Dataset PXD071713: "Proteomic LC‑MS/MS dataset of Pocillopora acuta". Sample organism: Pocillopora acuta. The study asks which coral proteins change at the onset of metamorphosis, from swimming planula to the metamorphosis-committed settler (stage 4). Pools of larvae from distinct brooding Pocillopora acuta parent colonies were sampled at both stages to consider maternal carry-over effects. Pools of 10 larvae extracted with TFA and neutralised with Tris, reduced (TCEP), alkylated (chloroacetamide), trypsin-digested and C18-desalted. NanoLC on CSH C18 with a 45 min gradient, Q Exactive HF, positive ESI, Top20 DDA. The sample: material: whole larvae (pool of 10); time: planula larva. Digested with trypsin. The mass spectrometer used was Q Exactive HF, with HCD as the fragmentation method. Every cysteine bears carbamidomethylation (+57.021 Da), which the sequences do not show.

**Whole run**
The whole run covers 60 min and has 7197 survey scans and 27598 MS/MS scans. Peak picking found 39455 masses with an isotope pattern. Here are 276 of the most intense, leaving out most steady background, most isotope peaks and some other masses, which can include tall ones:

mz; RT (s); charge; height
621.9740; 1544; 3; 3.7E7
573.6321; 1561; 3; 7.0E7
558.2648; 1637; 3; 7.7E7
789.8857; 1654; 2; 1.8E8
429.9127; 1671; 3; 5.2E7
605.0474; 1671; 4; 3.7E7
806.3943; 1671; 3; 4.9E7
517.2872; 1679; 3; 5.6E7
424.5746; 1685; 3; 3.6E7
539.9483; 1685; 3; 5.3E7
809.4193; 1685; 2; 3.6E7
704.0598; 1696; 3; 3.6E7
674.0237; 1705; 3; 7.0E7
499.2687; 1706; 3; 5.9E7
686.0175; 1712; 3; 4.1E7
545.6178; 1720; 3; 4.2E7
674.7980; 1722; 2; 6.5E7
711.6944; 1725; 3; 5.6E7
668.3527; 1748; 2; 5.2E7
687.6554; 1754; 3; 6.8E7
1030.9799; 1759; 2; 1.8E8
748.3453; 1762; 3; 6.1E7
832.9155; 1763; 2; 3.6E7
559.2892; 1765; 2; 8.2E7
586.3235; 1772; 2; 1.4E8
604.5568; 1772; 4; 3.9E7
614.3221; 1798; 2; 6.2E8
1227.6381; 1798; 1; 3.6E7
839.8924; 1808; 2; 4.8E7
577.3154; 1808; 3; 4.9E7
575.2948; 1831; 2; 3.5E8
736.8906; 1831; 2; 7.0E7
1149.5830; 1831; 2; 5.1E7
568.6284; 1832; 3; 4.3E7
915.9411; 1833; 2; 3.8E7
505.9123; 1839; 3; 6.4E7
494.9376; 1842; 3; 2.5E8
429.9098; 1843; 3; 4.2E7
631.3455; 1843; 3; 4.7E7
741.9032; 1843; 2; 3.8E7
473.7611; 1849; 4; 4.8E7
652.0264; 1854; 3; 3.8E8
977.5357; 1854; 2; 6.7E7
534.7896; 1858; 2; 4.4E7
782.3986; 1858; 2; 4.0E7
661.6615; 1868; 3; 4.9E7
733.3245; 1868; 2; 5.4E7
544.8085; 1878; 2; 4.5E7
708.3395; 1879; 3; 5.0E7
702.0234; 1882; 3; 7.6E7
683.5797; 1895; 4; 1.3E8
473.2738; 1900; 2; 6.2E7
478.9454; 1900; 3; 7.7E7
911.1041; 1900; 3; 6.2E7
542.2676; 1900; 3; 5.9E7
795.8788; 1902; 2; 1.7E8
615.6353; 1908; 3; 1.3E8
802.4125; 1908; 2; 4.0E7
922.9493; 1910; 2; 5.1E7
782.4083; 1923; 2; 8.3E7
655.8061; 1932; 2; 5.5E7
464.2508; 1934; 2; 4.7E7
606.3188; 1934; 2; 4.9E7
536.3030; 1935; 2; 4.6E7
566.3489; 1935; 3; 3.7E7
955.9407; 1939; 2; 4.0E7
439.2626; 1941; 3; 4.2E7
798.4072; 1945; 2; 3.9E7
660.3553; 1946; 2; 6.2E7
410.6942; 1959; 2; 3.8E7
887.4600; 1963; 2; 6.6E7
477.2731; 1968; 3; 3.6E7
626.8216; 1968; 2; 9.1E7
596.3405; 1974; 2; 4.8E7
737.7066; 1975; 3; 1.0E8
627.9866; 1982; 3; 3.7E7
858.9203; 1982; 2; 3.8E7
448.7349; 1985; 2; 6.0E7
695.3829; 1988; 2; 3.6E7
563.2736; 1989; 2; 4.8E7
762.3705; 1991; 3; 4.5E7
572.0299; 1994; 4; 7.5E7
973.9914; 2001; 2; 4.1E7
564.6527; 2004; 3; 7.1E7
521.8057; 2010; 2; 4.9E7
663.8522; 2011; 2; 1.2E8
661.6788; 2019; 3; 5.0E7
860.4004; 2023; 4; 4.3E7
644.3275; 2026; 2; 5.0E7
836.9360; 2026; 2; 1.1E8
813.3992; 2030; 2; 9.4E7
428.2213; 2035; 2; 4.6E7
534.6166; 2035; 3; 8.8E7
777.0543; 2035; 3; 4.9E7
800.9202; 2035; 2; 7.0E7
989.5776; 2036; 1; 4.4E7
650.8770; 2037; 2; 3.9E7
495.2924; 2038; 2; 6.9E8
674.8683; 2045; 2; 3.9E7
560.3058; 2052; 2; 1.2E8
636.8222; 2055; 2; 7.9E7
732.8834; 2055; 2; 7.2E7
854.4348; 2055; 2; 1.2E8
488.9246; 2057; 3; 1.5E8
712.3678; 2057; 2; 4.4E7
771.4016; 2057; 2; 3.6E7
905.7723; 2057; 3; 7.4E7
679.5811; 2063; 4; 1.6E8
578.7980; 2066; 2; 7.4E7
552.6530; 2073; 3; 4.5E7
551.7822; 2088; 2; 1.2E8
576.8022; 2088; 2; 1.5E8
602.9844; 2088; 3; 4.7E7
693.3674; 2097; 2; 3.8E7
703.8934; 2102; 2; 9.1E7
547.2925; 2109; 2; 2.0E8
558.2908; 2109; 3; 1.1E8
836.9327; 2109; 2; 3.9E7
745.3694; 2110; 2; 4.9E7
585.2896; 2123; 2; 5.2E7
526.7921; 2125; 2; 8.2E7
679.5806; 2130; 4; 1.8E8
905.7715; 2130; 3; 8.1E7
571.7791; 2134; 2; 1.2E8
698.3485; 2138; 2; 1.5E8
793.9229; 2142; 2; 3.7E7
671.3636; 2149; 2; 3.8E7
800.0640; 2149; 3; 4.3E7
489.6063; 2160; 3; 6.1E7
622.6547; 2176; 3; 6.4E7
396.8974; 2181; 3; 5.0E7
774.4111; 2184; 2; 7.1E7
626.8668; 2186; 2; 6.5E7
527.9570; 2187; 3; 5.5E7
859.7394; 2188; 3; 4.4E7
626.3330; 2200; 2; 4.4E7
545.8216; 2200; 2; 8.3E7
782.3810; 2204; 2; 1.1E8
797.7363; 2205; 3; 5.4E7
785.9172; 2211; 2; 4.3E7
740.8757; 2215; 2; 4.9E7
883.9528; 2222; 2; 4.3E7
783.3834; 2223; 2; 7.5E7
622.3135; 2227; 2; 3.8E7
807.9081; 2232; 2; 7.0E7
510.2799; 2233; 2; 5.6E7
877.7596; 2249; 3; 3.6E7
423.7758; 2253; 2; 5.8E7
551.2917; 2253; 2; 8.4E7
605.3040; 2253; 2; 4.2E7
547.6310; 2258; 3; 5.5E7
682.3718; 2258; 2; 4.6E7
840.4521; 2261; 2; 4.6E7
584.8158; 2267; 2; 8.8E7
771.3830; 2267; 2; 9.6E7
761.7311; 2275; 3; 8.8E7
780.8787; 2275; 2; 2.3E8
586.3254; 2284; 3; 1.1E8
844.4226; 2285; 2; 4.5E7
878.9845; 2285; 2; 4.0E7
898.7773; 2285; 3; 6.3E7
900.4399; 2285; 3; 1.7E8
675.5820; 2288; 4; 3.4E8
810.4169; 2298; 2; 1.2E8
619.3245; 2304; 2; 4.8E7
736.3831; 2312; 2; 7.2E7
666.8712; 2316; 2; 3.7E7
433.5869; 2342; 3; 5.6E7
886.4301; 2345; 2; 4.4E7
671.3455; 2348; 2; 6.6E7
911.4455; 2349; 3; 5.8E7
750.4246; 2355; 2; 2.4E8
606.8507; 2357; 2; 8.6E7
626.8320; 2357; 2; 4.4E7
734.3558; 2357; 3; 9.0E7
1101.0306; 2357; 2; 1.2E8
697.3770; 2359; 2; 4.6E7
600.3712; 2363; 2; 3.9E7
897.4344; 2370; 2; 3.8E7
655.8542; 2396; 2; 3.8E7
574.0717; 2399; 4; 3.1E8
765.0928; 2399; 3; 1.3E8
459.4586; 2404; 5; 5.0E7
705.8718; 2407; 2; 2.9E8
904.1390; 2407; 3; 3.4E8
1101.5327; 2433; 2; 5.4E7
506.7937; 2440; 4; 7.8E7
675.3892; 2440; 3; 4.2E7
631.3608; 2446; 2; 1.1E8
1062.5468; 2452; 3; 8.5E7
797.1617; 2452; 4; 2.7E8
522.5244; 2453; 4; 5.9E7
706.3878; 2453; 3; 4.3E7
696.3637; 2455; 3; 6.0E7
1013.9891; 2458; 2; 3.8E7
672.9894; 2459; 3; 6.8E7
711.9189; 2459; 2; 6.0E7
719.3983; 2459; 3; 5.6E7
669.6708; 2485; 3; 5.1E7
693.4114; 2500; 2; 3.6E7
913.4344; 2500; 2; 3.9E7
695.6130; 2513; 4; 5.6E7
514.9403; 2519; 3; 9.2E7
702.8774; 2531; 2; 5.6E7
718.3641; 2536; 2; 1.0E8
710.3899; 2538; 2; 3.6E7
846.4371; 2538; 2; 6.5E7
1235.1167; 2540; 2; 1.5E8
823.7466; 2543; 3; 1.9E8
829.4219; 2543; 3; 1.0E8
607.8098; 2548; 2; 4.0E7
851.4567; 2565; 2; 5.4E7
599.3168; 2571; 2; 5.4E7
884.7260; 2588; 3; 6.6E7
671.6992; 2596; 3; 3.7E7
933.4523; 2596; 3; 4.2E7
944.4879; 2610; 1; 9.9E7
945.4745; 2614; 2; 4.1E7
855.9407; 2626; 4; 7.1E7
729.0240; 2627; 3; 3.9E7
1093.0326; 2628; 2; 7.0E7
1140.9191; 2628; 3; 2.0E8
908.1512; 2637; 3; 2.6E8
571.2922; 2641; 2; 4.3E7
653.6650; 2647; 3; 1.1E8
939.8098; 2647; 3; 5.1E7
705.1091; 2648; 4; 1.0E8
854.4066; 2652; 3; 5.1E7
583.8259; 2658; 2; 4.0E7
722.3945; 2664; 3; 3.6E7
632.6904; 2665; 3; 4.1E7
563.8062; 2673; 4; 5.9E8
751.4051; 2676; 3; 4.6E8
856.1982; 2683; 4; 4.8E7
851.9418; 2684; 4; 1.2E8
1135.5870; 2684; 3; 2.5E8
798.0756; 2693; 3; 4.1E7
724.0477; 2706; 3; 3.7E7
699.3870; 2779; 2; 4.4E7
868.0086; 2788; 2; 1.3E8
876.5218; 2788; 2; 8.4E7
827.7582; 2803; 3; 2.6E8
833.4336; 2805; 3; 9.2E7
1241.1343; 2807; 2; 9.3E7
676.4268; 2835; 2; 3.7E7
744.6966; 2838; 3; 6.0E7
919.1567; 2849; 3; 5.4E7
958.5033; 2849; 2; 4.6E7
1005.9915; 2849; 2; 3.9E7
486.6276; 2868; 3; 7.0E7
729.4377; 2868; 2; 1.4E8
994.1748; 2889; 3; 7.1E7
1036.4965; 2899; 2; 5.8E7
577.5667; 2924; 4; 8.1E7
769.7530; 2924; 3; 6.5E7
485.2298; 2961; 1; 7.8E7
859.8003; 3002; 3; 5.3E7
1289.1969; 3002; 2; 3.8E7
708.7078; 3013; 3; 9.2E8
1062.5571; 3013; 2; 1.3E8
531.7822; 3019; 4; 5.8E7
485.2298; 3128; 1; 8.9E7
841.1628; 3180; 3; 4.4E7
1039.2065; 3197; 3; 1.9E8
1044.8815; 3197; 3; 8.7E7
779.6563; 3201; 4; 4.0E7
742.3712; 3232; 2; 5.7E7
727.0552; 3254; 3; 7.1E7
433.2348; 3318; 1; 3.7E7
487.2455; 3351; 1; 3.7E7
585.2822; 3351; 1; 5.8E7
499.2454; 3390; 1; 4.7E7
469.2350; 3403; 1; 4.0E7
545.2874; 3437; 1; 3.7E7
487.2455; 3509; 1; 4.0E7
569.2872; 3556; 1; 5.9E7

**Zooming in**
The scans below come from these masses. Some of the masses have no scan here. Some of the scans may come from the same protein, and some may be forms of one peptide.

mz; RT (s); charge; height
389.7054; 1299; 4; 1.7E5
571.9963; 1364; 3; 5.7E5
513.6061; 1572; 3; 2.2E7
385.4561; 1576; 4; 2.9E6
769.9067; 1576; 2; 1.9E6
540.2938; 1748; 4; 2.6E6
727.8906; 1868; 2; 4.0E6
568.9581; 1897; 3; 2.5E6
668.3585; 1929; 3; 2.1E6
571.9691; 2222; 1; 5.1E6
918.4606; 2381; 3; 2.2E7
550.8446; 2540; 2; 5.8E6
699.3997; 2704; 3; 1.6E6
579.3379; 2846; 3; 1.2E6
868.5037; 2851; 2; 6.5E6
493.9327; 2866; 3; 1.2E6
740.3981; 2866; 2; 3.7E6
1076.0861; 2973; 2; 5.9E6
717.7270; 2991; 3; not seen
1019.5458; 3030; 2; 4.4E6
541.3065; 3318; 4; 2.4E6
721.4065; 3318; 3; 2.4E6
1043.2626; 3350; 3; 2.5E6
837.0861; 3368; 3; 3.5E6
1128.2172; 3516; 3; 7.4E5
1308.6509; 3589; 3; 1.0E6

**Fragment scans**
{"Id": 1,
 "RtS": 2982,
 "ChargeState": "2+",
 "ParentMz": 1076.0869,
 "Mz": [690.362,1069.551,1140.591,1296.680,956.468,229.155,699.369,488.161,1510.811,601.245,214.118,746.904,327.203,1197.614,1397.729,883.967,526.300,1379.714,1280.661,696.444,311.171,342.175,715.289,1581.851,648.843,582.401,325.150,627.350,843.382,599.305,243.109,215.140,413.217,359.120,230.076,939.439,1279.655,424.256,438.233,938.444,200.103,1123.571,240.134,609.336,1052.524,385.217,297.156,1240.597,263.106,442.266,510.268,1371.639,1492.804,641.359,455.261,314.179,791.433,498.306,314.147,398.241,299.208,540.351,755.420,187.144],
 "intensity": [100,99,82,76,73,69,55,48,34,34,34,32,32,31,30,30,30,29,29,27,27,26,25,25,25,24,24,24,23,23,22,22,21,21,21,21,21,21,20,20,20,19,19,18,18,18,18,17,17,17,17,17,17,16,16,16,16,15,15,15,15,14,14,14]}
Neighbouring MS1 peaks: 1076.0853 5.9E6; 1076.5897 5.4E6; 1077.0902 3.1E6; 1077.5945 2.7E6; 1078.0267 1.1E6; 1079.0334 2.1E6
Peptide call: NDEELNKLLAGVTIAQGGVLP - 99%
From: H15 domain-containing protein (PMEA_00006914, A0AAU9WG57, Pocillopora meandrina)
Annotation:
- internal TI-CO, 187.144
- internal AQ, 200.103
- internal GGV, 214.118
- internal TI, 215.140
- y(2), 229.155
- b(2), 230.076
- internal QGG, 243.109
- internal AQGG, 314.147
- internal GGVL, 327.203
- internal QGGV, 342.175
- b(3), 359.120
- y(5), 442.266
- b(4), 488.161
- b(11)++, 599.305
- b(5), 601.245
- y(7), 641.359
- b(12)++, 648.843
- b(13)-H2O++, 690.362
- b(13)++, 699.369
- b(6), 715.289
- b(14)-H2O++, 746.904
- b(15)++, 791.433
- b(7), 843.382
- b(17)++, 883.967
- b(8)-NH3, 939.439
- b(8), 956.468
- b(9)-NH3, 1052.524
- b(9), 1069.551
- b(10)-NH3, 1123.571
- b(10), 1140.591
- b(11), 1197.614
- b(12)-NH3, 1279.655
- b(12)-NH3 iso1, 1280.661
- b(12), 1296.680
- b(13)-H2O, 1379.714
- b(13), 1397.729
- b(14)-H2O, 1492.804
- b(14), 1510.811
- b(15), 1581.851

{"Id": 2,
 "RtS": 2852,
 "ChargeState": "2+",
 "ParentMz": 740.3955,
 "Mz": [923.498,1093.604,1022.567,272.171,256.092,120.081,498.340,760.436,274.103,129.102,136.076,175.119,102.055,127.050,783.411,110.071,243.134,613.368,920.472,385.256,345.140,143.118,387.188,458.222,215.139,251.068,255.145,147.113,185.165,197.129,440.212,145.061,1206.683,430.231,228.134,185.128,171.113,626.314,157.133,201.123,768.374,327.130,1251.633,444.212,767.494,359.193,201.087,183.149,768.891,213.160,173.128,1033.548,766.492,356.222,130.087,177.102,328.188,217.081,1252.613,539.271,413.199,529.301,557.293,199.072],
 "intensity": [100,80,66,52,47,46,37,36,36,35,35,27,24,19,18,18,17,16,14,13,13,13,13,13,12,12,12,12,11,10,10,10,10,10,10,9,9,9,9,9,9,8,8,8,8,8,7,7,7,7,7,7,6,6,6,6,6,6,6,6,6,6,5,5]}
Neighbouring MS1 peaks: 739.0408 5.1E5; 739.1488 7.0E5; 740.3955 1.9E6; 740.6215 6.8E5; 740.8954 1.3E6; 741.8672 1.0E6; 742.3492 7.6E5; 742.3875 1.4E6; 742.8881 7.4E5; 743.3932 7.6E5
Peptide call: GSEIAVYFDLIPR - 99%
From: Sortilin-related receptor (PMEA_00004050, A0AAU9WHT0, Pocillopora meandrina)
Annotation:
- Imm-E, 102.055
- Imm-F, 120.081
- b(2)-H2O, 127.050
- Imm-Y, 136.076
- internal AV-CO, 143.118
- b(2), 145.061
- internal IA-CO, 157.133
- internal AV, 171.113
- y(1), 175.119
- internal IA, 185.128
- internal SE-H2O, 199.072
- internal EI-CO, 215.139
- internal SE, 217.081
- internal EI, 243.134
- y(2)-NH3, 255.145
- b(3)-H2O, 256.092
- y(2), 272.171
- b(3), 274.103
- a(4), 359.193
- y(3), 385.256
- b(4), 387.188
- a(5), 430.231
- b(5)-H2O, 440.212
- b(5), 458.222
- y(4), 498.340
- a(6), 529.301
- b(6), 557.293
- y(5), 613.368
- y(6), 760.436
- y(7), 923.498
- y(8), 1022.567
- y(9), 1093.604
- y(10), 1206.683

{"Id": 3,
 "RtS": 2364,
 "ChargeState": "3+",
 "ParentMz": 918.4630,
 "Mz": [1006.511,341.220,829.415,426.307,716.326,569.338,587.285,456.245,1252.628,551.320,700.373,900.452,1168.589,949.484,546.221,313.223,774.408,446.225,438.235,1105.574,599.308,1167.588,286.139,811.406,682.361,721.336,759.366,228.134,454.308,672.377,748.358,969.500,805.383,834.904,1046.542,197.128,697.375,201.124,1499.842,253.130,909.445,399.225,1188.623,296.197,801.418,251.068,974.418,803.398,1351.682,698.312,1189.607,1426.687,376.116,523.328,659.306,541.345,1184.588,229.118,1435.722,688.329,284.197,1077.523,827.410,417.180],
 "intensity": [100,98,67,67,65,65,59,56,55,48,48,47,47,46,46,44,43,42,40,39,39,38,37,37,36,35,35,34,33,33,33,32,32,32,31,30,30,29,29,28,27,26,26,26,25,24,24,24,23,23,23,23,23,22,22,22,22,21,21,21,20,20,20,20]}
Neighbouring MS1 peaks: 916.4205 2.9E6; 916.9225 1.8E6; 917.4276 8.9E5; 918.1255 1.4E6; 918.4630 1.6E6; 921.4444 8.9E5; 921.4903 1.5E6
Peptide call: no reliable match

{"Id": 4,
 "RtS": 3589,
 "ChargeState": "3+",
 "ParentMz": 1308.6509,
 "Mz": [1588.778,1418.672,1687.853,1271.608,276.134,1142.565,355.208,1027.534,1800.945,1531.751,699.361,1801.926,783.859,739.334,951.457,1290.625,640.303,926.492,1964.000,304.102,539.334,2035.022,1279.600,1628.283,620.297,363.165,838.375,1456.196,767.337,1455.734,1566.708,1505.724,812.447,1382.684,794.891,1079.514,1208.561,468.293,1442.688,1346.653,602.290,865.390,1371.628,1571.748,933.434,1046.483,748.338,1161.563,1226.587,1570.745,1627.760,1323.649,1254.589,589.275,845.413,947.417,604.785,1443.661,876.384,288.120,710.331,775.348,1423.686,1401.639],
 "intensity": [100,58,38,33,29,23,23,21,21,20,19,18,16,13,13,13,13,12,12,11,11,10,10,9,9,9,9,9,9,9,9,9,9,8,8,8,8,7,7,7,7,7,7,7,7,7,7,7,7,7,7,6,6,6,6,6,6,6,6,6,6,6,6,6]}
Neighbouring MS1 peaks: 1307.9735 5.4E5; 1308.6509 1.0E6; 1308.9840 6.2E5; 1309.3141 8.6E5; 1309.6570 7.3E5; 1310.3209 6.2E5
Peptide call: FQSSAVM[+15.9949]ALQEASEAYLVGLFEDTNLCAIHAKHTR - 90%
From: H15 domain-containing protein (PMEA_00006914, A0AAU9WG57, Pocillopora meandrina)
Annotation:
- b(2), 276.134
- b(3), 363.165
- b(6)-H2O, 602.290
- b(6), 620.297
- b(7), 767.337
- b(8), 838.375
- b(9), 951.457
- b(10), 1079.514
- b(11), 1208.561
- b(12), 1279.600
- b(15), 1566.708

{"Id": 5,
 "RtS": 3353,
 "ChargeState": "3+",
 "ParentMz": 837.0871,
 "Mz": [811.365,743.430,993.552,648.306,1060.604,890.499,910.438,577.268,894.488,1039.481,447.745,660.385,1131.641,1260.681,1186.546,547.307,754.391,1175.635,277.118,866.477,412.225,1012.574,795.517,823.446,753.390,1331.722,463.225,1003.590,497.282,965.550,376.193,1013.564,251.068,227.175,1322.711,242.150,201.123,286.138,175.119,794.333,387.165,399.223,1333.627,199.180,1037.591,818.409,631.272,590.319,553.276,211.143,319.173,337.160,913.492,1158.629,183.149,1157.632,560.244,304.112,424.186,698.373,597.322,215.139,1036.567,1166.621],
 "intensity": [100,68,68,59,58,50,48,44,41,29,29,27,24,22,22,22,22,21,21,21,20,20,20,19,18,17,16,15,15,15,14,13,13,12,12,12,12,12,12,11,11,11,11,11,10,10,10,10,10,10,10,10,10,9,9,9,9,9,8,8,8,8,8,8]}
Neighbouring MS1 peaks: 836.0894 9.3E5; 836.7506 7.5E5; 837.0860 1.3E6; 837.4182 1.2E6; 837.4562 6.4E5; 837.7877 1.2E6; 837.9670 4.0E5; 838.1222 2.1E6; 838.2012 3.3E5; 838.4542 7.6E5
Peptide call: LLTGLAQDTVYFFEVYANSGSGR with an M+1 precursor - 99%
From: Sortilin-related receptor (PMEA_00004050, A0AAU9WHT0, Pocillopora meandrina)
Annotation:
- y(1), 175.119
- a(2), 199.180
- b(2), 227.175
- internal GLA, 242.150
- y(3), 319.173
- y(4), 376.193
- internal FFE, 424.186
- y(5), 463.225
- y(6)-NH3, 560.244
- y(6), 577.268
- y(7)-NH3, 631.272
- y(7), 648.306
- y(8)-NH3, 794.333
- y(8), 811.365
- y(9), 910.438
- b(9), 913.492
- b(10), 1012.574
- y(10), 1039.481
- b(11)-H2O, 1157.632
- b(11)-H2O iso1, 1158.629
- b(11), 1175.635
- y(11), 1186.546
- b(12), 1322.711
- y(12), 1333.627

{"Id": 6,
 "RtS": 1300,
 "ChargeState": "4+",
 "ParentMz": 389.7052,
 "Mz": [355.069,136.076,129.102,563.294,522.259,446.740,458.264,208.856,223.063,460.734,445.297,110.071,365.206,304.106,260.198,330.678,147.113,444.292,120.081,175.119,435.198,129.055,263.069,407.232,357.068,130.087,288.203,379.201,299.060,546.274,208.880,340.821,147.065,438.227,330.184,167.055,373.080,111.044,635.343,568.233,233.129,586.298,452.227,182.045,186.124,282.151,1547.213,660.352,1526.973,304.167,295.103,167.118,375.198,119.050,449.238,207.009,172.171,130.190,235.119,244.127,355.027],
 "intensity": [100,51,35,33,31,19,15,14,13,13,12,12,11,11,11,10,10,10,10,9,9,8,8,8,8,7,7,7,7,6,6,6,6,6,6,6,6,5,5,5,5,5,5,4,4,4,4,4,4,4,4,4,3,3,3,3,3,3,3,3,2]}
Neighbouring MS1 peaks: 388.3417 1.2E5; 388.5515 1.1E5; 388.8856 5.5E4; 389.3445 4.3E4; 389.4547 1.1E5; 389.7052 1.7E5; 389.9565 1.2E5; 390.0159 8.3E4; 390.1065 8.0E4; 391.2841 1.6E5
Peptide call: KPAEHPPYIDM[+15.9949]IK with an M+1 precursor - 99%
From: H15 domain-containing protein (PMEA_00006914, A0AAU9WG57, Pocillopora meandrina)
Annotation:
- Imm-H, 110.071
- y(1)-H2O, 129.102
- y(1)-NH3, 130.087
- Imm-Y, 136.076
- y(1), 147.113
- y(2), 260.198
- b(5)++, 282.151
- b(6)++, 330.678
- b(7)++, 379.201
- y(3), 407.232
- internal PAEH, 435.198
- b(8)-NH3++, 452.227
- y(4)-CH4SO, 458.264
- b(8)++, 460.734
- y(4), 522.259
- b(5)-NH3, 546.274
- b(5), 563.294
- y(5), 635.343
- b(6), 660.352

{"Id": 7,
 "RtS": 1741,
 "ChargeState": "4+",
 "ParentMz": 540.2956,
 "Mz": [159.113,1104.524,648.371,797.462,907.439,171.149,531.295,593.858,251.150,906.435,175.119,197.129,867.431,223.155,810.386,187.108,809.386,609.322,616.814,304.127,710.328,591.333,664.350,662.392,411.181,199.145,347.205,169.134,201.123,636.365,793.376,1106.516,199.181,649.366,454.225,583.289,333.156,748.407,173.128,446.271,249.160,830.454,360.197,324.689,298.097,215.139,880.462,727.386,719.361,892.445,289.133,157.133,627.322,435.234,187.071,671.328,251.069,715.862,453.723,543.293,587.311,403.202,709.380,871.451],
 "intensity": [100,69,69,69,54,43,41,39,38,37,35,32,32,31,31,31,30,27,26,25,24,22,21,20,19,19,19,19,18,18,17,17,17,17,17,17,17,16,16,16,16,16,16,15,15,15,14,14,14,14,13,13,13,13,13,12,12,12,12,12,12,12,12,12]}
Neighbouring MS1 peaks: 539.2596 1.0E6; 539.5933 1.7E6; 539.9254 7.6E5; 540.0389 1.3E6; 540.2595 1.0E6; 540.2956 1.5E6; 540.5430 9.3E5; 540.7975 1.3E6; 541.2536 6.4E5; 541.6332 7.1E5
Peptide call: HLFTYGDHGGVIVAVPYRR with an M+1 precursor - 55% or other - 45%
From: Sortilin-related receptor (PMEA_00004050, A0AAU9WHT0, Pocillopora meandrina), if the peptide is right
Annotation:
- y(1), 175.119
- a(2), 223.155
- b(2), 251.150
- y(16)+++, 587.311
- y(4), 591.333
- y(11)++, 593.858
- y(12)++, 662.392
- b(6), 719.361
- y(14)++, 748.407
- y(16)-H2O++, 871.451
- y(16)++, 880.462

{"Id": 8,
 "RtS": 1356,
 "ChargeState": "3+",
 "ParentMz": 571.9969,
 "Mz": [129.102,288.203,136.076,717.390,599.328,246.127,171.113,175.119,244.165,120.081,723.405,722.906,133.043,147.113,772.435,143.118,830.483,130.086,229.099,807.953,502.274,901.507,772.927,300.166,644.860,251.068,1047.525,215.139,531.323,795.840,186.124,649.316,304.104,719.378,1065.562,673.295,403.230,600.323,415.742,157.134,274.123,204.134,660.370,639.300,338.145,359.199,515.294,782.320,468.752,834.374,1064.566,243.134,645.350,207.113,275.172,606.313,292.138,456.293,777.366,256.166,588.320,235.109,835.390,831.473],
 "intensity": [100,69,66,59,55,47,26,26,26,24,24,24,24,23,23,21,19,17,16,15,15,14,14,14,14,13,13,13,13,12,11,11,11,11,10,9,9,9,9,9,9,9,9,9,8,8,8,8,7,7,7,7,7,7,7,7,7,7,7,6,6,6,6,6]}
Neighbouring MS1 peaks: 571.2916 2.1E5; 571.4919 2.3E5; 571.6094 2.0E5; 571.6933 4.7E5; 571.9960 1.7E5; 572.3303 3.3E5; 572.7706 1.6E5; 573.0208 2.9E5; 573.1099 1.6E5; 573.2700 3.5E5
Peptide call: no peptide assigned

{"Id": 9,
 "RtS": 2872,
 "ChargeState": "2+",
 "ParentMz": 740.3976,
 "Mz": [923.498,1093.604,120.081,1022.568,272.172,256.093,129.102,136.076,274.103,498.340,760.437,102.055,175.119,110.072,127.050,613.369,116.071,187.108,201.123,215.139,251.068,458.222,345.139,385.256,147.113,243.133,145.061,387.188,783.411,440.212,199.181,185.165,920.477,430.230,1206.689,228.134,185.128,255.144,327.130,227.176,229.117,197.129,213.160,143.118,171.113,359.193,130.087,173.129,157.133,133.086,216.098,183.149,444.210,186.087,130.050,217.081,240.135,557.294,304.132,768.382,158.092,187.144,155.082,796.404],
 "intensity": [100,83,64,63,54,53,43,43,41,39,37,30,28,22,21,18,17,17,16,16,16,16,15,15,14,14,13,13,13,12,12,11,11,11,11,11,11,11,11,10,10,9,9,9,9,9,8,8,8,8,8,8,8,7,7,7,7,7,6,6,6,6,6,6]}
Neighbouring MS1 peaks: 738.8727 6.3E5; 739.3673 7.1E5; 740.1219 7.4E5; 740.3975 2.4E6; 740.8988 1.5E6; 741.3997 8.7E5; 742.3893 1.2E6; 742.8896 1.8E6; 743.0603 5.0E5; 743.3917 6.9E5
The same precursor as scan 2 and at about the same time. The peaks in common include that scan's y(3), y(4), y(5), y(6), y(7), y(8), y(9) and y(10).
Peptide call: GSEIAVYFDLIPR - 99%
From: Sortilin-related receptor (PMEA_00004050, A0AAU9WHT0, Pocillopora meandrina)
Annotation:
- Imm-E, 102.055
- Imm-F, 120.081
- b(2)-H2O, 127.050
- Imm-Y, 136.076
- internal AV-CO, 143.118
- b(2), 145.061
- internal IA-CO, 157.133
- y(1)-NH3, 158.092
- internal AV, 171.113
- y(1), 175.119
- internal IA, 185.128
- internal LI-CO, 199.181
- internal DL-CO, 201.123
- internal EI-CO, 215.139
- internal SE, 217.081
- internal LI, 227.176
- internal DL, 229.117
- internal EI, 243.133
- y(2)-NH3, 255.144
- b(3)-H2O, 256.093
- y(2), 272.172
- b(3), 274.103
- a(4), 359.193
- y(3), 385.256
- b(4), 387.188
- a(5), 430.230
- b(5)-H2O, 440.212
- b(5), 458.222
- y(4), 498.340
- b(6), 557.294
- y(5), 613.369
- y(6), 760.437
- y(7), 923.498
- y(8), 1022.568
- y(9), 1093.604
- y(10), 1206.689

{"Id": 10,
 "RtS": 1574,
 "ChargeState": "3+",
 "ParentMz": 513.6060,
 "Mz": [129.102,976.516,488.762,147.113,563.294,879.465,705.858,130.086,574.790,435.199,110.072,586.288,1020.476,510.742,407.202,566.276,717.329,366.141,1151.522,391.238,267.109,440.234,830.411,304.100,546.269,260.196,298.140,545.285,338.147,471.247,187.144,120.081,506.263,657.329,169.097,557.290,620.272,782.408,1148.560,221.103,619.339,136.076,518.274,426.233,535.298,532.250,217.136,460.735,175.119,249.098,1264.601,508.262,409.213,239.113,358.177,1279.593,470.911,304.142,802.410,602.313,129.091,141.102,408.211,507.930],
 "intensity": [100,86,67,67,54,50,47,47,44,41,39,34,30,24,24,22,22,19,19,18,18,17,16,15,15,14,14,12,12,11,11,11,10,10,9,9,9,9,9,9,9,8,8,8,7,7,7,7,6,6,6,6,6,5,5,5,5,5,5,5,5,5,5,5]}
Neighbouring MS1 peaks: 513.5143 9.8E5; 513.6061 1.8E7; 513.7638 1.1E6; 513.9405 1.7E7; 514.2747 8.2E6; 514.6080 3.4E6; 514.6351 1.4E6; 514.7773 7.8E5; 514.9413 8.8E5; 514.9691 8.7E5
Peptide call: KPAEHPPYIDMIK - 99%
From: H15 domain-containing protein (PMEA_00006914, A0AAU9WG57, Pocillopora meandrina)
Annotation:
- Imm-H, 110.072
- y(1)-H2O, 129.102
- y(1)-NH3, 130.086
- Imm-Y, 136.076
- internal PA-CO, 141.102
- y(1), 147.113
- internal PA, 169.097
- internal EH-CO, 239.113
- internal EH-H2O, 249.098
- y(2), 260.196
- internal EH, 267.109
- internal PAE, 298.140
- internal AEH, 338.147
- internal PPY, 358.177
- y(3), 391.238
- b(4)-NH3, 409.213
- b(4), 426.233
- internal PAEH, 435.199
- y(7)++, 440.234
- b(8)++, 460.735
- y(12)+++, 470.911
- y(8)++, 488.762
- y(4), 506.263
- parent-NH3+++, 507.930
- parent-NH3+++ iso1, 508.262
- internal PAEHP, 532.250
- a(5), 535.298
- b(5)-H2O, 545.285
- b(5)-NH3, 546.269
- y(9)++, 557.290
- b(5), 563.294
- b(10)-NH3++, 566.276
- b(10)++, 574.790
- internal PPYID, 586.288
- y(5)-NH3, 602.313
- y(5), 619.339
- internal PYIDM, 620.272
- y(11)++, 657.329
- y(12)++, 705.858
- internal PPYIDM, 717.329
- y(6), 782.408
- y(7), 879.465
- y(8), 976.516
- b(10), 1148.560

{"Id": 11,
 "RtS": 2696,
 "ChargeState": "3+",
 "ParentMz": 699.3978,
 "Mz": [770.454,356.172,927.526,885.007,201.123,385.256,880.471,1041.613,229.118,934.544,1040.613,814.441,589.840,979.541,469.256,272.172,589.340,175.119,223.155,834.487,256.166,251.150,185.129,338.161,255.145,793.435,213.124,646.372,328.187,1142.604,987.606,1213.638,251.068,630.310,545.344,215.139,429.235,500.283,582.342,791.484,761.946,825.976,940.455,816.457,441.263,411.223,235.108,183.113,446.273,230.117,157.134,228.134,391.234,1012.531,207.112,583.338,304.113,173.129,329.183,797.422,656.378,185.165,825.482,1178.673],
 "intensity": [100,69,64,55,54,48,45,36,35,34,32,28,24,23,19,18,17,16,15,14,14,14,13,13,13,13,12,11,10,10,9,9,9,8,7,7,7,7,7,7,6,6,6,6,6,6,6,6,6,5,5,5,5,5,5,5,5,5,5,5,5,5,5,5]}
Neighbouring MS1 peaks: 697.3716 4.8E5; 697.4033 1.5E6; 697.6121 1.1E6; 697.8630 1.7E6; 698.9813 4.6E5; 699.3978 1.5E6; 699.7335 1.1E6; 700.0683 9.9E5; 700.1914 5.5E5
Peptide call: DIVTQPGERLPVFVVLASR - 99%
From: Sortilin-related receptor (PMEA_00004050, A0AAU9WHT0, Pocillopora meandrina)
Annotation:
- y(1), 175.119
- a(2), 201.123
- b(2), 229.118
- b(3), 328.187
- internal VTQ, 329.183
- b(4)-H2O, 411.223
- b(4), 429.235
- y(4), 446.273
- y(5), 545.344
- y(14)-NH3++, 761.946
- y(14)++, 770.454
- y(7), 791.484
- y(15)-H2O++, 825.482
- b(15)++, 825.976
- y(15)++, 834.487
- y(16)++, 885.007
- y(17)++, 934.544
- y(9), 987.606

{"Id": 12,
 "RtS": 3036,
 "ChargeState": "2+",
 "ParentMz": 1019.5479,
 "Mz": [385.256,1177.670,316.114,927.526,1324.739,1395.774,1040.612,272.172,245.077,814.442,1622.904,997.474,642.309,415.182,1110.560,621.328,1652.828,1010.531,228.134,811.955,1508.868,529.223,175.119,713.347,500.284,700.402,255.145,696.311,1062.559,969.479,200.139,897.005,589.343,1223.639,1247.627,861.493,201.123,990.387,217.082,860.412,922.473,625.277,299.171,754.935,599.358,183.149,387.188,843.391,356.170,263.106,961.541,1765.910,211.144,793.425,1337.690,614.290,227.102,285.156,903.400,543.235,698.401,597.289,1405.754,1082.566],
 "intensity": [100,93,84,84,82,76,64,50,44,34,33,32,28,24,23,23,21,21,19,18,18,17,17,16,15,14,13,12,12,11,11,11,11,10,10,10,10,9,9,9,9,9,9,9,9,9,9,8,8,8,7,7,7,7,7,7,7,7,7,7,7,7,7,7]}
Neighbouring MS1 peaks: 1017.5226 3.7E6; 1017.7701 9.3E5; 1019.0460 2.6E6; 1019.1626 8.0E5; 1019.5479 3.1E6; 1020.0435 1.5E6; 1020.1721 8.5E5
Peptide call: none found

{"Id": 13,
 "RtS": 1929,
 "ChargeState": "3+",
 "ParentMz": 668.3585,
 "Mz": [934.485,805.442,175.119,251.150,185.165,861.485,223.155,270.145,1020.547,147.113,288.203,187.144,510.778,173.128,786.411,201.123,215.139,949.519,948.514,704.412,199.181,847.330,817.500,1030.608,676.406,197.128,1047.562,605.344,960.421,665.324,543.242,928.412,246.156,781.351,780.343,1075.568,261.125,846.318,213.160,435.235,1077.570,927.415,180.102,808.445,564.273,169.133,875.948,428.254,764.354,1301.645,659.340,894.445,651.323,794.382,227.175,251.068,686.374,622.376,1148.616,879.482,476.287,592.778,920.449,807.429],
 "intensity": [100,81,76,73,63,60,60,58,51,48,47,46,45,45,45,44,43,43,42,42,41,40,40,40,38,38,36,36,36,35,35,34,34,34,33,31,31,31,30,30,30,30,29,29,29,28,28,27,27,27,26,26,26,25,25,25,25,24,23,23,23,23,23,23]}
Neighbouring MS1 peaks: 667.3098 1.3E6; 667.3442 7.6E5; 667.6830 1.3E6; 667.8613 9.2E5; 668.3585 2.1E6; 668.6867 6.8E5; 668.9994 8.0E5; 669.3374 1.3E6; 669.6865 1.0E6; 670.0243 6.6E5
Peptide call: HLFTYGDHGGVIVAVPYR with an M+2 precursor - 90%
From: Sortilin-related receptor (PMEA_00004050, A0AAU9WHT0, Pocillopora meandrina)
Annotation:
- y(1), 175.119
- a(2), 223.155
- b(2), 251.150
- y(3), 435.235
- b(10)++, 543.242
- b(11)++, 592.778
- y(5), 605.344
- y(6), 704.412
- y(7), 817.500
- y(16)++, 875.948
- y(10), 1030.608

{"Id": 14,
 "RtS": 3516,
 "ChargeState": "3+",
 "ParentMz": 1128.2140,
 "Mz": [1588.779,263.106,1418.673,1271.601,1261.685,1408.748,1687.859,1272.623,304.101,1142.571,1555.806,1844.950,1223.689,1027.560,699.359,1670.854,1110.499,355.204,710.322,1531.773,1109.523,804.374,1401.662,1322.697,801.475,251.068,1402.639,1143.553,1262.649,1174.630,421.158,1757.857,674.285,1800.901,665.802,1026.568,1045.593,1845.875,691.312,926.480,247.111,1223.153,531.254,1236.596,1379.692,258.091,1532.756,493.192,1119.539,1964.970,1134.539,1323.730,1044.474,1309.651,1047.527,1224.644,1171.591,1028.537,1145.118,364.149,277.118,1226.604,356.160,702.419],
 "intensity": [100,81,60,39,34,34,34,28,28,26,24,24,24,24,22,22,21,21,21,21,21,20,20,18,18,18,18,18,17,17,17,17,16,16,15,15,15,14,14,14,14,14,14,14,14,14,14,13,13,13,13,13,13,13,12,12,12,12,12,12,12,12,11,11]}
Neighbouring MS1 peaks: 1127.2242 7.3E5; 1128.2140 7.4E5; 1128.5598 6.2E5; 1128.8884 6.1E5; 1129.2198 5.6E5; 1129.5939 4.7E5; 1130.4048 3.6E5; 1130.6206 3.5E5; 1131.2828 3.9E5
Peptide call: QSSAVM[+15.9949]ALQEASEAYLVGLFEDTNLCAIHAK - 90%
From: H15 domain-containing protein (PMEA_00006914, A0AAU9WG57, Pocillopora meandrina)
Annotation:
- y(3), 355.204
- b(4)-H2O, 356.160
- internal EAY, 364.149
- internal FEDT, 493.192
- b(7)-NH3, 674.285
- b(7), 691.312
- y(6), 699.359
- y(8), 926.480
- b(10)-NH3, 1044.474
- y(10), 1142.571
- y(11), 1271.601
- y(12)-NH3, 1401.662
- b(14)-NH3, 1402.639
- y(12), 1418.673
- y(13), 1531.773
- y(14), 1588.779
- y(15)-NH3, 1670.854
- y(15), 1687.859
- y(16), 1800.901
- b(19), 1964.970

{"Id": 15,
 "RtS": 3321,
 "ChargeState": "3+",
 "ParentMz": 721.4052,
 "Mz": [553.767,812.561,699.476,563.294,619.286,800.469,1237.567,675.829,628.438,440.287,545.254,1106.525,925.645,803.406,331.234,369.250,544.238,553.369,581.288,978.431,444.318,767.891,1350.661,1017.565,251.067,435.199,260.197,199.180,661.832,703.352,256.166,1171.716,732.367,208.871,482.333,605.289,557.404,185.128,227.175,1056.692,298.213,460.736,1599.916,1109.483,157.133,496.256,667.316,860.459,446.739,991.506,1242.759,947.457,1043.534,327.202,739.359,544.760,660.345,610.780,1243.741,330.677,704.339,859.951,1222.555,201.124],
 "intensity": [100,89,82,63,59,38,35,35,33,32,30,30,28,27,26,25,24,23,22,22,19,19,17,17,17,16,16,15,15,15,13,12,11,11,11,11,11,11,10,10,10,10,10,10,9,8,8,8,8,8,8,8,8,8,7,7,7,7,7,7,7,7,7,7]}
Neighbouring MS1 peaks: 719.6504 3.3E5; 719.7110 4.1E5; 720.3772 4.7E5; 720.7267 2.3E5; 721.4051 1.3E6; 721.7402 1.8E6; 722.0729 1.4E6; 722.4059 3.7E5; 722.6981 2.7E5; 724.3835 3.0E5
Peptide call: KPAEHPPYADMIIAAILALK - 99%
From: a variant or close relative of H15 domain-containing protein (PMEA_00006914, A0AAU9WG57, Pocillopora meandrina)
Annotation:
- internal IA-CO, 157.133
- internal IA, 185.128
- internal II-CO, 199.180
- internal II, 227.175
- internal IAA, 256.166
- y(2), 260.197
- internal IIA, 298.213
- b(6)++, 330.677
- y(3), 331.234
- internal IIAA, 369.250
- internal PAEH, 435.199
- y(4), 444.318
- b(8)++, 460.736
- b(9)++, 496.256
- internal PPYAD, 544.238
- b(10)-H2O++, 544.760
- b(10)-NH3++, 545.254
- b(10)++, 553.767
- y(5), 557.404
- b(5), 563.294
- b(11)-NH3++, 610.780
- b(11)++, 619.286
- y(6), 628.438
- b(6), 660.345
- b(12)-NH3++, 667.316
- b(12)++, 675.829
- y(7), 699.476
- b(13)++, 732.367
- b(14)++, 767.891
- y(15)++, 800.469
- b(15)++, 803.406
- y(8), 812.561
- b(16)++, 859.951
- b(16)++ iso1, 860.459
- y(9), 925.645
- b(9), 991.506
- y(19)++, 1017.565
- y(10), 1056.692
- b(10), 1106.525
- y(11), 1171.716
- b(11), 1237.567
- y(12), 1242.759
- b(12), 1350.661
- y(15), 1599.916

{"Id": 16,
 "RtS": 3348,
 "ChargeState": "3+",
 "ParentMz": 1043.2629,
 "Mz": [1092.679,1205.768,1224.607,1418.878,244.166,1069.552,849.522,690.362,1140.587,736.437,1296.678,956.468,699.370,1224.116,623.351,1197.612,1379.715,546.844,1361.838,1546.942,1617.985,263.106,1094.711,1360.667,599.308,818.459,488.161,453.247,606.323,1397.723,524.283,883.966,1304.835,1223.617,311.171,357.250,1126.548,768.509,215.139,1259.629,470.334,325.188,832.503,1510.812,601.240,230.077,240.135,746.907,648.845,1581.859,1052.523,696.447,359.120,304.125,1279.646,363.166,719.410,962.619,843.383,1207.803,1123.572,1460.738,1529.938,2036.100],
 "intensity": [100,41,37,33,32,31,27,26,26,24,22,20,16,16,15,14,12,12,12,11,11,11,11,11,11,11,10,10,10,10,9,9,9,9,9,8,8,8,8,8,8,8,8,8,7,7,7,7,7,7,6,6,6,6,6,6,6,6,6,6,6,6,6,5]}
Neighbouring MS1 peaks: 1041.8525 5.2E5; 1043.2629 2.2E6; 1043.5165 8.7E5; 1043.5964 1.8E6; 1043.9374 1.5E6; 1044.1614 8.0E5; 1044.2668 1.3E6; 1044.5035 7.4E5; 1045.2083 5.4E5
Relative to scan 1, this peptide measures about 976.61 Da heavier. The peaks in common include that scan's b(11)++, b(12), b(12)++, b(13), b(13)++, b(14), b(15) and b(17)++. Moved by the same mass: scan 1's y(2) to 1205.768 (y(11) here), y(5) to 1418.878 (y(14) here), y(7) to 1617.985 (y(16) here).
Peptide call: NDEELNKLLAGVTIAQGGVLPNIQAVLLPK - 99%
From: a variant or close relative of H15 domain-containing protein (PMEA_00006914, A0AAU9WG57, Pocillopora meandrina)
Annotation:
- internal TI, 215.139
- b(2), 230.077
- y(2), 244.166
- internal LPN, 325.188
- y(3), 357.250
- b(3), 359.120
- internal PNIQ, 453.247
- y(4), 470.334
- b(4), 488.161
- internal PNIQA, 524.283
- y(10)++, 546.844
- b(11)++, 599.308
- b(5), 601.240
- internal PNIQAV, 623.351
- b(12)++, 648.845
- b(13)-H2O++, 690.362
- b(13)++, 699.370
- b(14)-H2O++, 746.907
- y(7), 768.509
- b(7), 843.383
- b(17)++, 883.966
- b(8), 956.468
- b(9)-NH3, 1052.523
- b(9), 1069.552
- y(10), 1092.679
- b(10)-NH3, 1123.572
- b(10), 1140.587
- b(11), 1197.612
- y(11), 1205.768
- b(12)-NH3, 1279.646
- b(12), 1296.678
- y(12), 1304.835
- y(13), 1361.838
- b(13)-H2O, 1379.715
- b(13), 1397.723
- y(14), 1418.878
- b(14), 1510.812
- y(15), 1546.942
- b(15), 1581.859
- y(16), 1617.985
- b(20), 2036.100

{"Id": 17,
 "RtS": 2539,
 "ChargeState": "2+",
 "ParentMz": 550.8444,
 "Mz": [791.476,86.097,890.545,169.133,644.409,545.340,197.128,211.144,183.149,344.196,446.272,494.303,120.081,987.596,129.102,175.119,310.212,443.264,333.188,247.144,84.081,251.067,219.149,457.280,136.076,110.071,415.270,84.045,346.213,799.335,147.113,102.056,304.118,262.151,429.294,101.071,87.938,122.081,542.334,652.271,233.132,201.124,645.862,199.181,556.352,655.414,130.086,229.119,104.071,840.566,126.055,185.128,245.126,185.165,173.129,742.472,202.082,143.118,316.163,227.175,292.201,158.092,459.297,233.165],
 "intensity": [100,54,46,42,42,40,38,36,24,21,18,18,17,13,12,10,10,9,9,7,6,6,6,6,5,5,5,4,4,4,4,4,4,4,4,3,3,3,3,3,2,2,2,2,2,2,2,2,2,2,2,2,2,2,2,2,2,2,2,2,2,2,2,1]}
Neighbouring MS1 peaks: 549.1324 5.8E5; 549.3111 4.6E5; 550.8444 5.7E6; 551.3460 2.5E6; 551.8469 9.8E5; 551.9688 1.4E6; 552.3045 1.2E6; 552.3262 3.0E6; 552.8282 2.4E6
Relative to scan 11, the neutral mass is about 995.50 Da lighter. Shared peaks include scan 11's y(1), y(4), y(5), y(7) and y(9).
Peptide call: LPVFVVLASR - 99%
From: Sortilin-related receptor (PMEA_00004050, A0AAU9WHT0, Pocillopora meandrina)
Annotation:
- Imm-L/I, 86.097
- Imm-F, 120.081
- y(1)-NH3, 158.092
- internal PV-CO, 169.133
- y(1), 175.119
- a(2), 183.149
- internal LA, 185.128
- internal PV, 197.128
- b(2), 211.144
- internal VF-CO, 219.149
- y(2)-NH3, 245.126
- internal VF, 247.144
- y(2), 262.151
- b(3)-H2O, 292.201
- b(3), 310.212
- y(3)-NH3, 316.163
- y(3), 333.188
- internal PVF, 344.196
- internal VFV, 346.213
- internal PVFV, 443.264
- y(4), 446.272
- b(4), 457.280
- internal FVVL, 459.297
- y(9)++, 494.303
- parent-NH3++, 542.334
- y(5), 545.340
- b(5), 556.352
- y(6), 644.409
- b(6), 655.414
- y(7), 791.476
- y(8), 890.545
- y(9), 987.596

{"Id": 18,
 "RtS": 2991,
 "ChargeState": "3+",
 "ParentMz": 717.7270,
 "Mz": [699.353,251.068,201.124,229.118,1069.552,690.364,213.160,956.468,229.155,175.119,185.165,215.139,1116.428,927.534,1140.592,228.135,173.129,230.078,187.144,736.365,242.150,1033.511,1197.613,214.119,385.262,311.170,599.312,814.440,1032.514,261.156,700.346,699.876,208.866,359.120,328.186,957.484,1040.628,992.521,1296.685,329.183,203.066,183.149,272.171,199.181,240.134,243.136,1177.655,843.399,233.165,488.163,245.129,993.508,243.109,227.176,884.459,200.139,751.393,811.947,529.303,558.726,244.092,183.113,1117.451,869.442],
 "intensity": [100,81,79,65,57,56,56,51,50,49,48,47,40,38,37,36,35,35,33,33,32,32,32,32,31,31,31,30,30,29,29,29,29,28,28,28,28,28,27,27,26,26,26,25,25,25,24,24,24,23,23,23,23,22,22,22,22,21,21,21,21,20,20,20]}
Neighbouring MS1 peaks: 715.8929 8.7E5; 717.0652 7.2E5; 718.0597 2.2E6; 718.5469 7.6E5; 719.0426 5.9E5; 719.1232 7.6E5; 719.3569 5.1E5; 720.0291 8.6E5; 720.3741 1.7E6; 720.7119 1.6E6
The same neutral mass as scan 1, in a different charge state and at about the same time. The peaks in common include that scan's b(4), b(8), b(9), b(10), b(11), b(11)++, b(12) and y(2).
Peptide call: NDEELNKLLAGVTIAQGGVLP - 99%
From: H15 domain-containing protein (PMEA_00006914, A0AAU9WG57, Pocillopora meandrina)
Annotation:
- internal GGV, 214.119
- internal AGV, 228.135
- y(2), 229.155
- b(2), 230.078
- internal LAG, 242.150
- internal QGG, 243.109
- internal AGVT, 329.183
- b(3), 359.120
- b(4), 488.163
- b(11)++, 599.312
- b(13)-H2O++, 690.364
- b(8), 956.468
- b(9), 1069.552
- b(10), 1140.592
- b(11), 1197.613
- b(12), 1296.685

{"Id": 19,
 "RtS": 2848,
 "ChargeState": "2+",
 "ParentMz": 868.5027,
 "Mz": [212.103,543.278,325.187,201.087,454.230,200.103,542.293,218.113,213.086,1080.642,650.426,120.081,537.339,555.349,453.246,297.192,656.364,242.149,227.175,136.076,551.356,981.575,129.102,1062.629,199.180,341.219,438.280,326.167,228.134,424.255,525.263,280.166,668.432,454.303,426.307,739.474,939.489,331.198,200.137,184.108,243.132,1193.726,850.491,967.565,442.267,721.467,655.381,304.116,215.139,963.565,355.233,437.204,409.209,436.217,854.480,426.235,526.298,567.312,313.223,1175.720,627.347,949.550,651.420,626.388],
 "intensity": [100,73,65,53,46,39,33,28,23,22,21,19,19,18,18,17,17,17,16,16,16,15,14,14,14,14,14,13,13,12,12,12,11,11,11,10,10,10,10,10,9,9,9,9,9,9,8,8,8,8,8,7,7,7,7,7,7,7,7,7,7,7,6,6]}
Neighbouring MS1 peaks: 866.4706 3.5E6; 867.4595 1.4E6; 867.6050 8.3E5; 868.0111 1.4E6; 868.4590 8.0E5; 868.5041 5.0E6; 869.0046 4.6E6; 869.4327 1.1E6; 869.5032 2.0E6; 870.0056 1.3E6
Peptide call: LLAGVTIAQGGVLPN[+0.9840]IQA - 98%
From: H15 domain-containing protein (PMEA_00006914, A0AAU9WG57, Pocillopora meandrina)
Annotation:
- a(2), 199.180
- y(2)-H2O, 200.103
- y(2)-NH3, 201.087
- y(2), 218.113
- b(2), 227.175
- internal AGV, 228.134
- internal LAG, 242.149
- y(3), 331.198
- internal LAGV, 341.219
- b(4), 355.233
- a(5), 426.307
- internal PN[+0.9840]IQ, 454.230
- b(5), 454.303
- b(6)-H2O, 537.339
- y(5), 543.278
- b(6), 555.349
- b(7)-H2O, 650.426
- y(6), 656.364
- b(7), 668.432
- b(8)-H2O, 721.467
- b(8), 739.474
- b(11)-H2O, 963.565
- b(11), 981.575
- b(12)-H2O, 1062.629
- b(12), 1080.642
- b(13)-H2O, 1175.720
- b(13), 1193.726

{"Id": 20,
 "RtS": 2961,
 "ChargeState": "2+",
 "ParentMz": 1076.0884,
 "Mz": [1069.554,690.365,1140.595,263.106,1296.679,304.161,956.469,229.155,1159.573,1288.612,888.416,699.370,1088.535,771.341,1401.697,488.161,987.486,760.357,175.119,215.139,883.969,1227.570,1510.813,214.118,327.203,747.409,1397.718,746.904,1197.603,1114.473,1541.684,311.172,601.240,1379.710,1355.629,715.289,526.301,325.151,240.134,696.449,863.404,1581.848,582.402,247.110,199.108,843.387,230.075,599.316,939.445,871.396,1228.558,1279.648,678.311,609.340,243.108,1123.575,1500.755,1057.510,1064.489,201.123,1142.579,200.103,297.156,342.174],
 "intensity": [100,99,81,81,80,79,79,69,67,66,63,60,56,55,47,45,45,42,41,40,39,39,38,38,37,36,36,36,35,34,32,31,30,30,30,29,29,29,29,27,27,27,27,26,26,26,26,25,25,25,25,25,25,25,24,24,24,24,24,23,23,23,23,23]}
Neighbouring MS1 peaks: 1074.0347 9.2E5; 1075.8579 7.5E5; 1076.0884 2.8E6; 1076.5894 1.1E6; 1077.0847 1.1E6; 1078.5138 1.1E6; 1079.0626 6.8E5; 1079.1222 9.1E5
Same precursor as scan 1 and at about the same time. Shared peaks include scan 1's b(11)++, b(12), b(13), b(13)++, b(14), b(15), b(17)++ and y(2).
Peptide call: NDEELNKLLAGVTIAQGGVLP - 99%
From: H15 domain-containing protein (PMEA_00006914, A0AAU9WG57, Pocillopora meandrina)
Annotation:
- internal AQ, 200.103
- internal VT, 201.123
- internal GGV, 214.118
- internal TI, 215.139
- y(2), 229.155
- b(2), 230.075
- internal QGG, 243.108
- internal GGVL, 327.203
- b(4), 488.161
- b(11)++, 599.316
- b(5), 601.240
- b(13)-H2O++, 690.365
- b(13)++, 699.370
- b(6), 715.289
- b(14)-H2O++, 746.904
- b(14)-NH3++, 747.409
- b(7), 843.387
- b(17)++, 883.969
- b(8)-NH3, 939.445
- b(8), 956.469
- b(9), 1069.554
- b(10)-NH3, 1123.575
- b(10), 1140.595
- b(11), 1197.603
- b(12)-NH3, 1279.648
- b(12), 1296.679
- b(13)-H2O, 1379.710
- b(13), 1397.718
- b(14), 1510.813
- b(15), 1581.848

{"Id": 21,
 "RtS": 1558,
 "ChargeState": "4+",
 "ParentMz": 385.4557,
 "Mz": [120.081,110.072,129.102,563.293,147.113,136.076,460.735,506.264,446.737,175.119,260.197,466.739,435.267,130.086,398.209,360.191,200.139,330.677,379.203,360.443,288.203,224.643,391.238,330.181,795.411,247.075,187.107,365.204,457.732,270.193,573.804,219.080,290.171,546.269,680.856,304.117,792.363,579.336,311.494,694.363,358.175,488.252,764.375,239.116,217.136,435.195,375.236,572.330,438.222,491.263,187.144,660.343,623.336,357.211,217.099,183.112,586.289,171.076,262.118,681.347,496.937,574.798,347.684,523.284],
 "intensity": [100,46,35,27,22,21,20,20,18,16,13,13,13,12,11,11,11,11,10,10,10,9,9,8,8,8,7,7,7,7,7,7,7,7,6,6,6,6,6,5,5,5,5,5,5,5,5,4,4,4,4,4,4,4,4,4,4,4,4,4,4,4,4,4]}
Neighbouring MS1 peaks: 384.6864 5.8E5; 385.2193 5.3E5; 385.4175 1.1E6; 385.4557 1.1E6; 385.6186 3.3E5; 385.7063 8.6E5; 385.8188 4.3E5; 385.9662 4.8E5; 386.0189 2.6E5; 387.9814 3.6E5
The same neutral mass as scan 10, at another charge and at about the same time. Recurring here: scan 10's b(5), b(8)++, y(1), y(2), y(3) and y(4).
Peptide call: KPAEHPPYIDMIK - 98%
From: H15 domain-containing protein (PMEA_00006914, A0AAU9WG57, Pocillopora meandrina)
Annotation:
- Imm-H, 110.072
- y(1)-H2O, 129.102
- y(1)-NH3, 130.086
- Imm-Y, 136.076
- y(1), 147.113
- y(2), 260.197
- b(6)++, 330.677
- internal PPY, 358.175
- b(7)++, 379.203
- y(3), 391.238
- b(8)++, 460.735
- y(4)-H2O, 488.252
- y(4), 506.264
- b(5)-NH3, 546.269
- b(5), 563.293
- internal PPYID, 586.289
- b(6), 660.343

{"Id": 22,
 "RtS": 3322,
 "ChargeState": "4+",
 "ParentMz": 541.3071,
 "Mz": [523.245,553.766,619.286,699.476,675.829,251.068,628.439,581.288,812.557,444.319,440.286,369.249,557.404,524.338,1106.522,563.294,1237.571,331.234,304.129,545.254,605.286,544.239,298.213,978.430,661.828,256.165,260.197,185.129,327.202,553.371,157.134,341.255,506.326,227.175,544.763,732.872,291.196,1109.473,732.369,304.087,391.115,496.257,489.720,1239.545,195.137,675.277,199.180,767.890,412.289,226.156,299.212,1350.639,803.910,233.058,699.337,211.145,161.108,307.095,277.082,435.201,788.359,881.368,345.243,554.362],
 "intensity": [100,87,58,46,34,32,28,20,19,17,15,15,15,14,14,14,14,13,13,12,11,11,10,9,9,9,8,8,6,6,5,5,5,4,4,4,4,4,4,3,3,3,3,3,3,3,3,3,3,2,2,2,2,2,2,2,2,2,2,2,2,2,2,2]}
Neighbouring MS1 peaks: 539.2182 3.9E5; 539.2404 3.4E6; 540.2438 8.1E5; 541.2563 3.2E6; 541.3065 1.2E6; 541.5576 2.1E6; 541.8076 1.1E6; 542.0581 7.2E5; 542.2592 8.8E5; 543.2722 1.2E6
The same neutral mass as scan 15, at another charge and at about the same time. Shared peaks include that scan's b(14)++, y(2), y(3), y(4), y(5), y(6), y(7) and y(8).
Peptide call: KPAEHPPYADMIIAAILALK - 99%
From: a variant or close relative of H15 domain-containing protein (PMEA_00006914, A0AAU9WG57, Pocillopora meandrina)
Annotation:
- internal IA-CO, 157.134
- internal IA, 185.129
- internal II-CO, 199.180
- b(2), 226.156
- internal II, 227.175
- internal IAA, 256.165
- y(2), 260.197
- internal IIA, 298.213
- y(3), 331.234
- internal IIAA, 369.249
- internal PAEH, 435.201
- y(4), 444.319
- b(9)++, 496.257
- internal PPYAD, 544.239
- b(10)-H2O++, 544.763
- b(10)-NH3++, 545.254
- b(10)++, 553.766
- y(5), 557.404
- b(5), 563.294
- b(11)++, 619.286
- y(6), 628.439
- internal PPYADM, 675.277
- b(12)++, 675.829
- y(7), 699.476
- b(13)++, 732.369
- b(13)++ iso1, 732.872
- b(14)++, 767.890
- y(8), 812.557
- b(10), 1106.522
- b(11), 1237.571
- b(12), 1350.639

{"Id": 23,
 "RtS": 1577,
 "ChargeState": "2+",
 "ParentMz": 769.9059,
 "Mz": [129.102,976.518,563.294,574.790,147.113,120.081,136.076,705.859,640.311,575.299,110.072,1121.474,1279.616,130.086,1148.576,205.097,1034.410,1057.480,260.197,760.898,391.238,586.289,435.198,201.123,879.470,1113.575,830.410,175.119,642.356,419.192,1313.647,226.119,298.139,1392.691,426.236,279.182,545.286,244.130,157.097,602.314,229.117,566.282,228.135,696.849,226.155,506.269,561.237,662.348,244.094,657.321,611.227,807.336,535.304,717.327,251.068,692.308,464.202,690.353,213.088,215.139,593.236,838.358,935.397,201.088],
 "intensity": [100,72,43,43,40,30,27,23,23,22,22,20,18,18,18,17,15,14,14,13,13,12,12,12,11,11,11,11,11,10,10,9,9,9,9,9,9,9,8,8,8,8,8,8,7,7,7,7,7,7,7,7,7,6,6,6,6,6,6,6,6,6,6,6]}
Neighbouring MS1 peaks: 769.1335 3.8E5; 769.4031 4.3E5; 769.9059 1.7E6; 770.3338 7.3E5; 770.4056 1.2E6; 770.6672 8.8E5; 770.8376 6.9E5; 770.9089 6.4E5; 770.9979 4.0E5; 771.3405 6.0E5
Same neutral mass as scan 10, in a different charge state and at about the same time. The peaks in common include scan 10's b(10)++, y(1), y(2), y(3), y(4), y(7), y(8) and y(12)++.
Peptide call: KPAEHPPYIDMIK - 99%
From: H15 domain-containing protein (PMEA_00006914, A0AAU9WG57, Pocillopora meandrina)
Annotation:
- Imm-H, 110.072
- y(1)-H2O, 129.102
- y(1)-NH3, 130.086
- Imm-Y, 136.076
- y(1), 147.113
- internal AE, 201.088
- internal ID-CO, 201.123
- b(2), 226.155
- internal ID, 229.117
- y(2), 260.197
- b(3)-H2O, 279.182
- internal PAE, 298.139
- y(3), 391.238
- b(4), 426.236
- internal PAEH, 435.198
- y(4), 506.269
- b(5)-H2O, 545.286
- b(5), 563.294
- b(10)-NH3++, 566.282
- b(10)++, 574.790
- internal PPYID, 586.289
- b(11)++, 640.311
- b(12)++, 696.849
- y(12)++, 705.859
- internal PPYIDM, 717.327
- parent-H2O++, 760.898
- y(7), 879.470
- y(8), 976.518
- y(9), 1113.575
- b(10), 1148.576
- b(11), 1279.616
- y(11), 1313.647
- b(12), 1392.691

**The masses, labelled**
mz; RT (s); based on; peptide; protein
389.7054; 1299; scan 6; KPAEHPPYIDM[+15.9949]IK with an M+1 precursor; H15 domain-containing protein (A0AAU9WG57)
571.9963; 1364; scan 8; unknown; -
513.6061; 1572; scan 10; KPAEHPPYIDMIK; H15 domain-containing protein (A0AAU9WG57)
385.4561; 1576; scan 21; KPAEHPPYIDMIK; H15 domain-containing protein (A0AAU9WG57)
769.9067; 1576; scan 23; KPAEHPPYIDMIK; H15 domain-containing protein (A0AAU9WG57)
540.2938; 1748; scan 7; HLFTYGDHGGVIVAVPYRR with an M+1 precursor (uncertain); Sortilin-related receptor (A0AAU9WHT0), if the peptide is right
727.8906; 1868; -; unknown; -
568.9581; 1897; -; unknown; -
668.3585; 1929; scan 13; HLFTYGDHGGVIVAVPYR with an M+2 precursor; Sortilin-related receptor (A0AAU9WHT0)
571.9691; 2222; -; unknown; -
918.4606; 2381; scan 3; unknown; -
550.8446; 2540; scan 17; LPVFVVLASR; Sortilin-related receptor (A0AAU9WHT0)
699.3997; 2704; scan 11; DIVTQPGERLPVFVVLASR; Sortilin-related receptor (A0AAU9WHT0)
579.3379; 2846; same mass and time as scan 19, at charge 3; LLAGVTIAQGGVLPN[+0.9840]IQA; H15 domain-containing protein (A0AAU9WG57)
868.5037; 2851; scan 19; LLAGVTIAQGGVLPN[+0.9840]IQA; H15 domain-containing protein (A0AAU9WG57)
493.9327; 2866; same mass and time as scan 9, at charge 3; GSEIAVYFDLIPR; Sortilin-related receptor (A0AAU9WHT0)
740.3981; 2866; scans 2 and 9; GSEIAVYFDLIPR; Sortilin-related receptor (A0AAU9WHT0)
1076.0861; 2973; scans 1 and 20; NDEELNKLLAGVTIAQGGVLP; H15 domain-containing protein (A0AAU9WG57)
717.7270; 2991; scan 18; NDEELNKLLAGVTIAQGGVLP; H15 domain-containing protein (A0AAU9WG57)
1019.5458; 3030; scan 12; unknown; -
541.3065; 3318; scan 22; KPAEHPPYADMIIAAILALK; a variant or close relative of H15 domain-containing protein (A0AAU9WG57)
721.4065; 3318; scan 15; KPAEHPPYADMIIAAILALK; a variant or close relative of H15 domain-containing protein (A0AAU9WG57)
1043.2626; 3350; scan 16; NDEELNKLLAGVTIAQGGVLPNIQAVLLPK; a variant or close relative of H15 domain-containing protein (A0AAU9WG57)
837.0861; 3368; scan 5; LLTGLAQDTVYFFEVYANSGSGR with an M+1 precursor; Sortilin-related receptor (A0AAU9WHT0)
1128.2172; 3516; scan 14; QSSAVM[+15.9949]ALQEASEAYLVGLFEDTNLCAIHAK; H15 domain-containing protein (A0AAU9WG57)
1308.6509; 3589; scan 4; FQSSAVM[+15.9949]ALQEASEAYLVGLFEDTNLCAIHAKHTR; H15 domain-containing protein (A0AAU9WG57)

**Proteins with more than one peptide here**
- Scans 1, 4, 6, 10, 14, 15, 16, 18, 19, 20, 21, 22 and 23: 7 peptides of H15 domain-containing protein (PMEA_00006914, A0AAU9WG57, Pocillopora meandrina) or of its close relatives.
- Scans 2, 5, 9, 11, 13 and 17: 5 peptides of Sortilin-related receptor (PMEA_00004050, A0AAU9WHT0, Pocillopora meandrina). These scans cover residues 904-921, 952-970, 1455-1477 and 1841-1853 of its 2007 residues. Scan 7 may belong here too.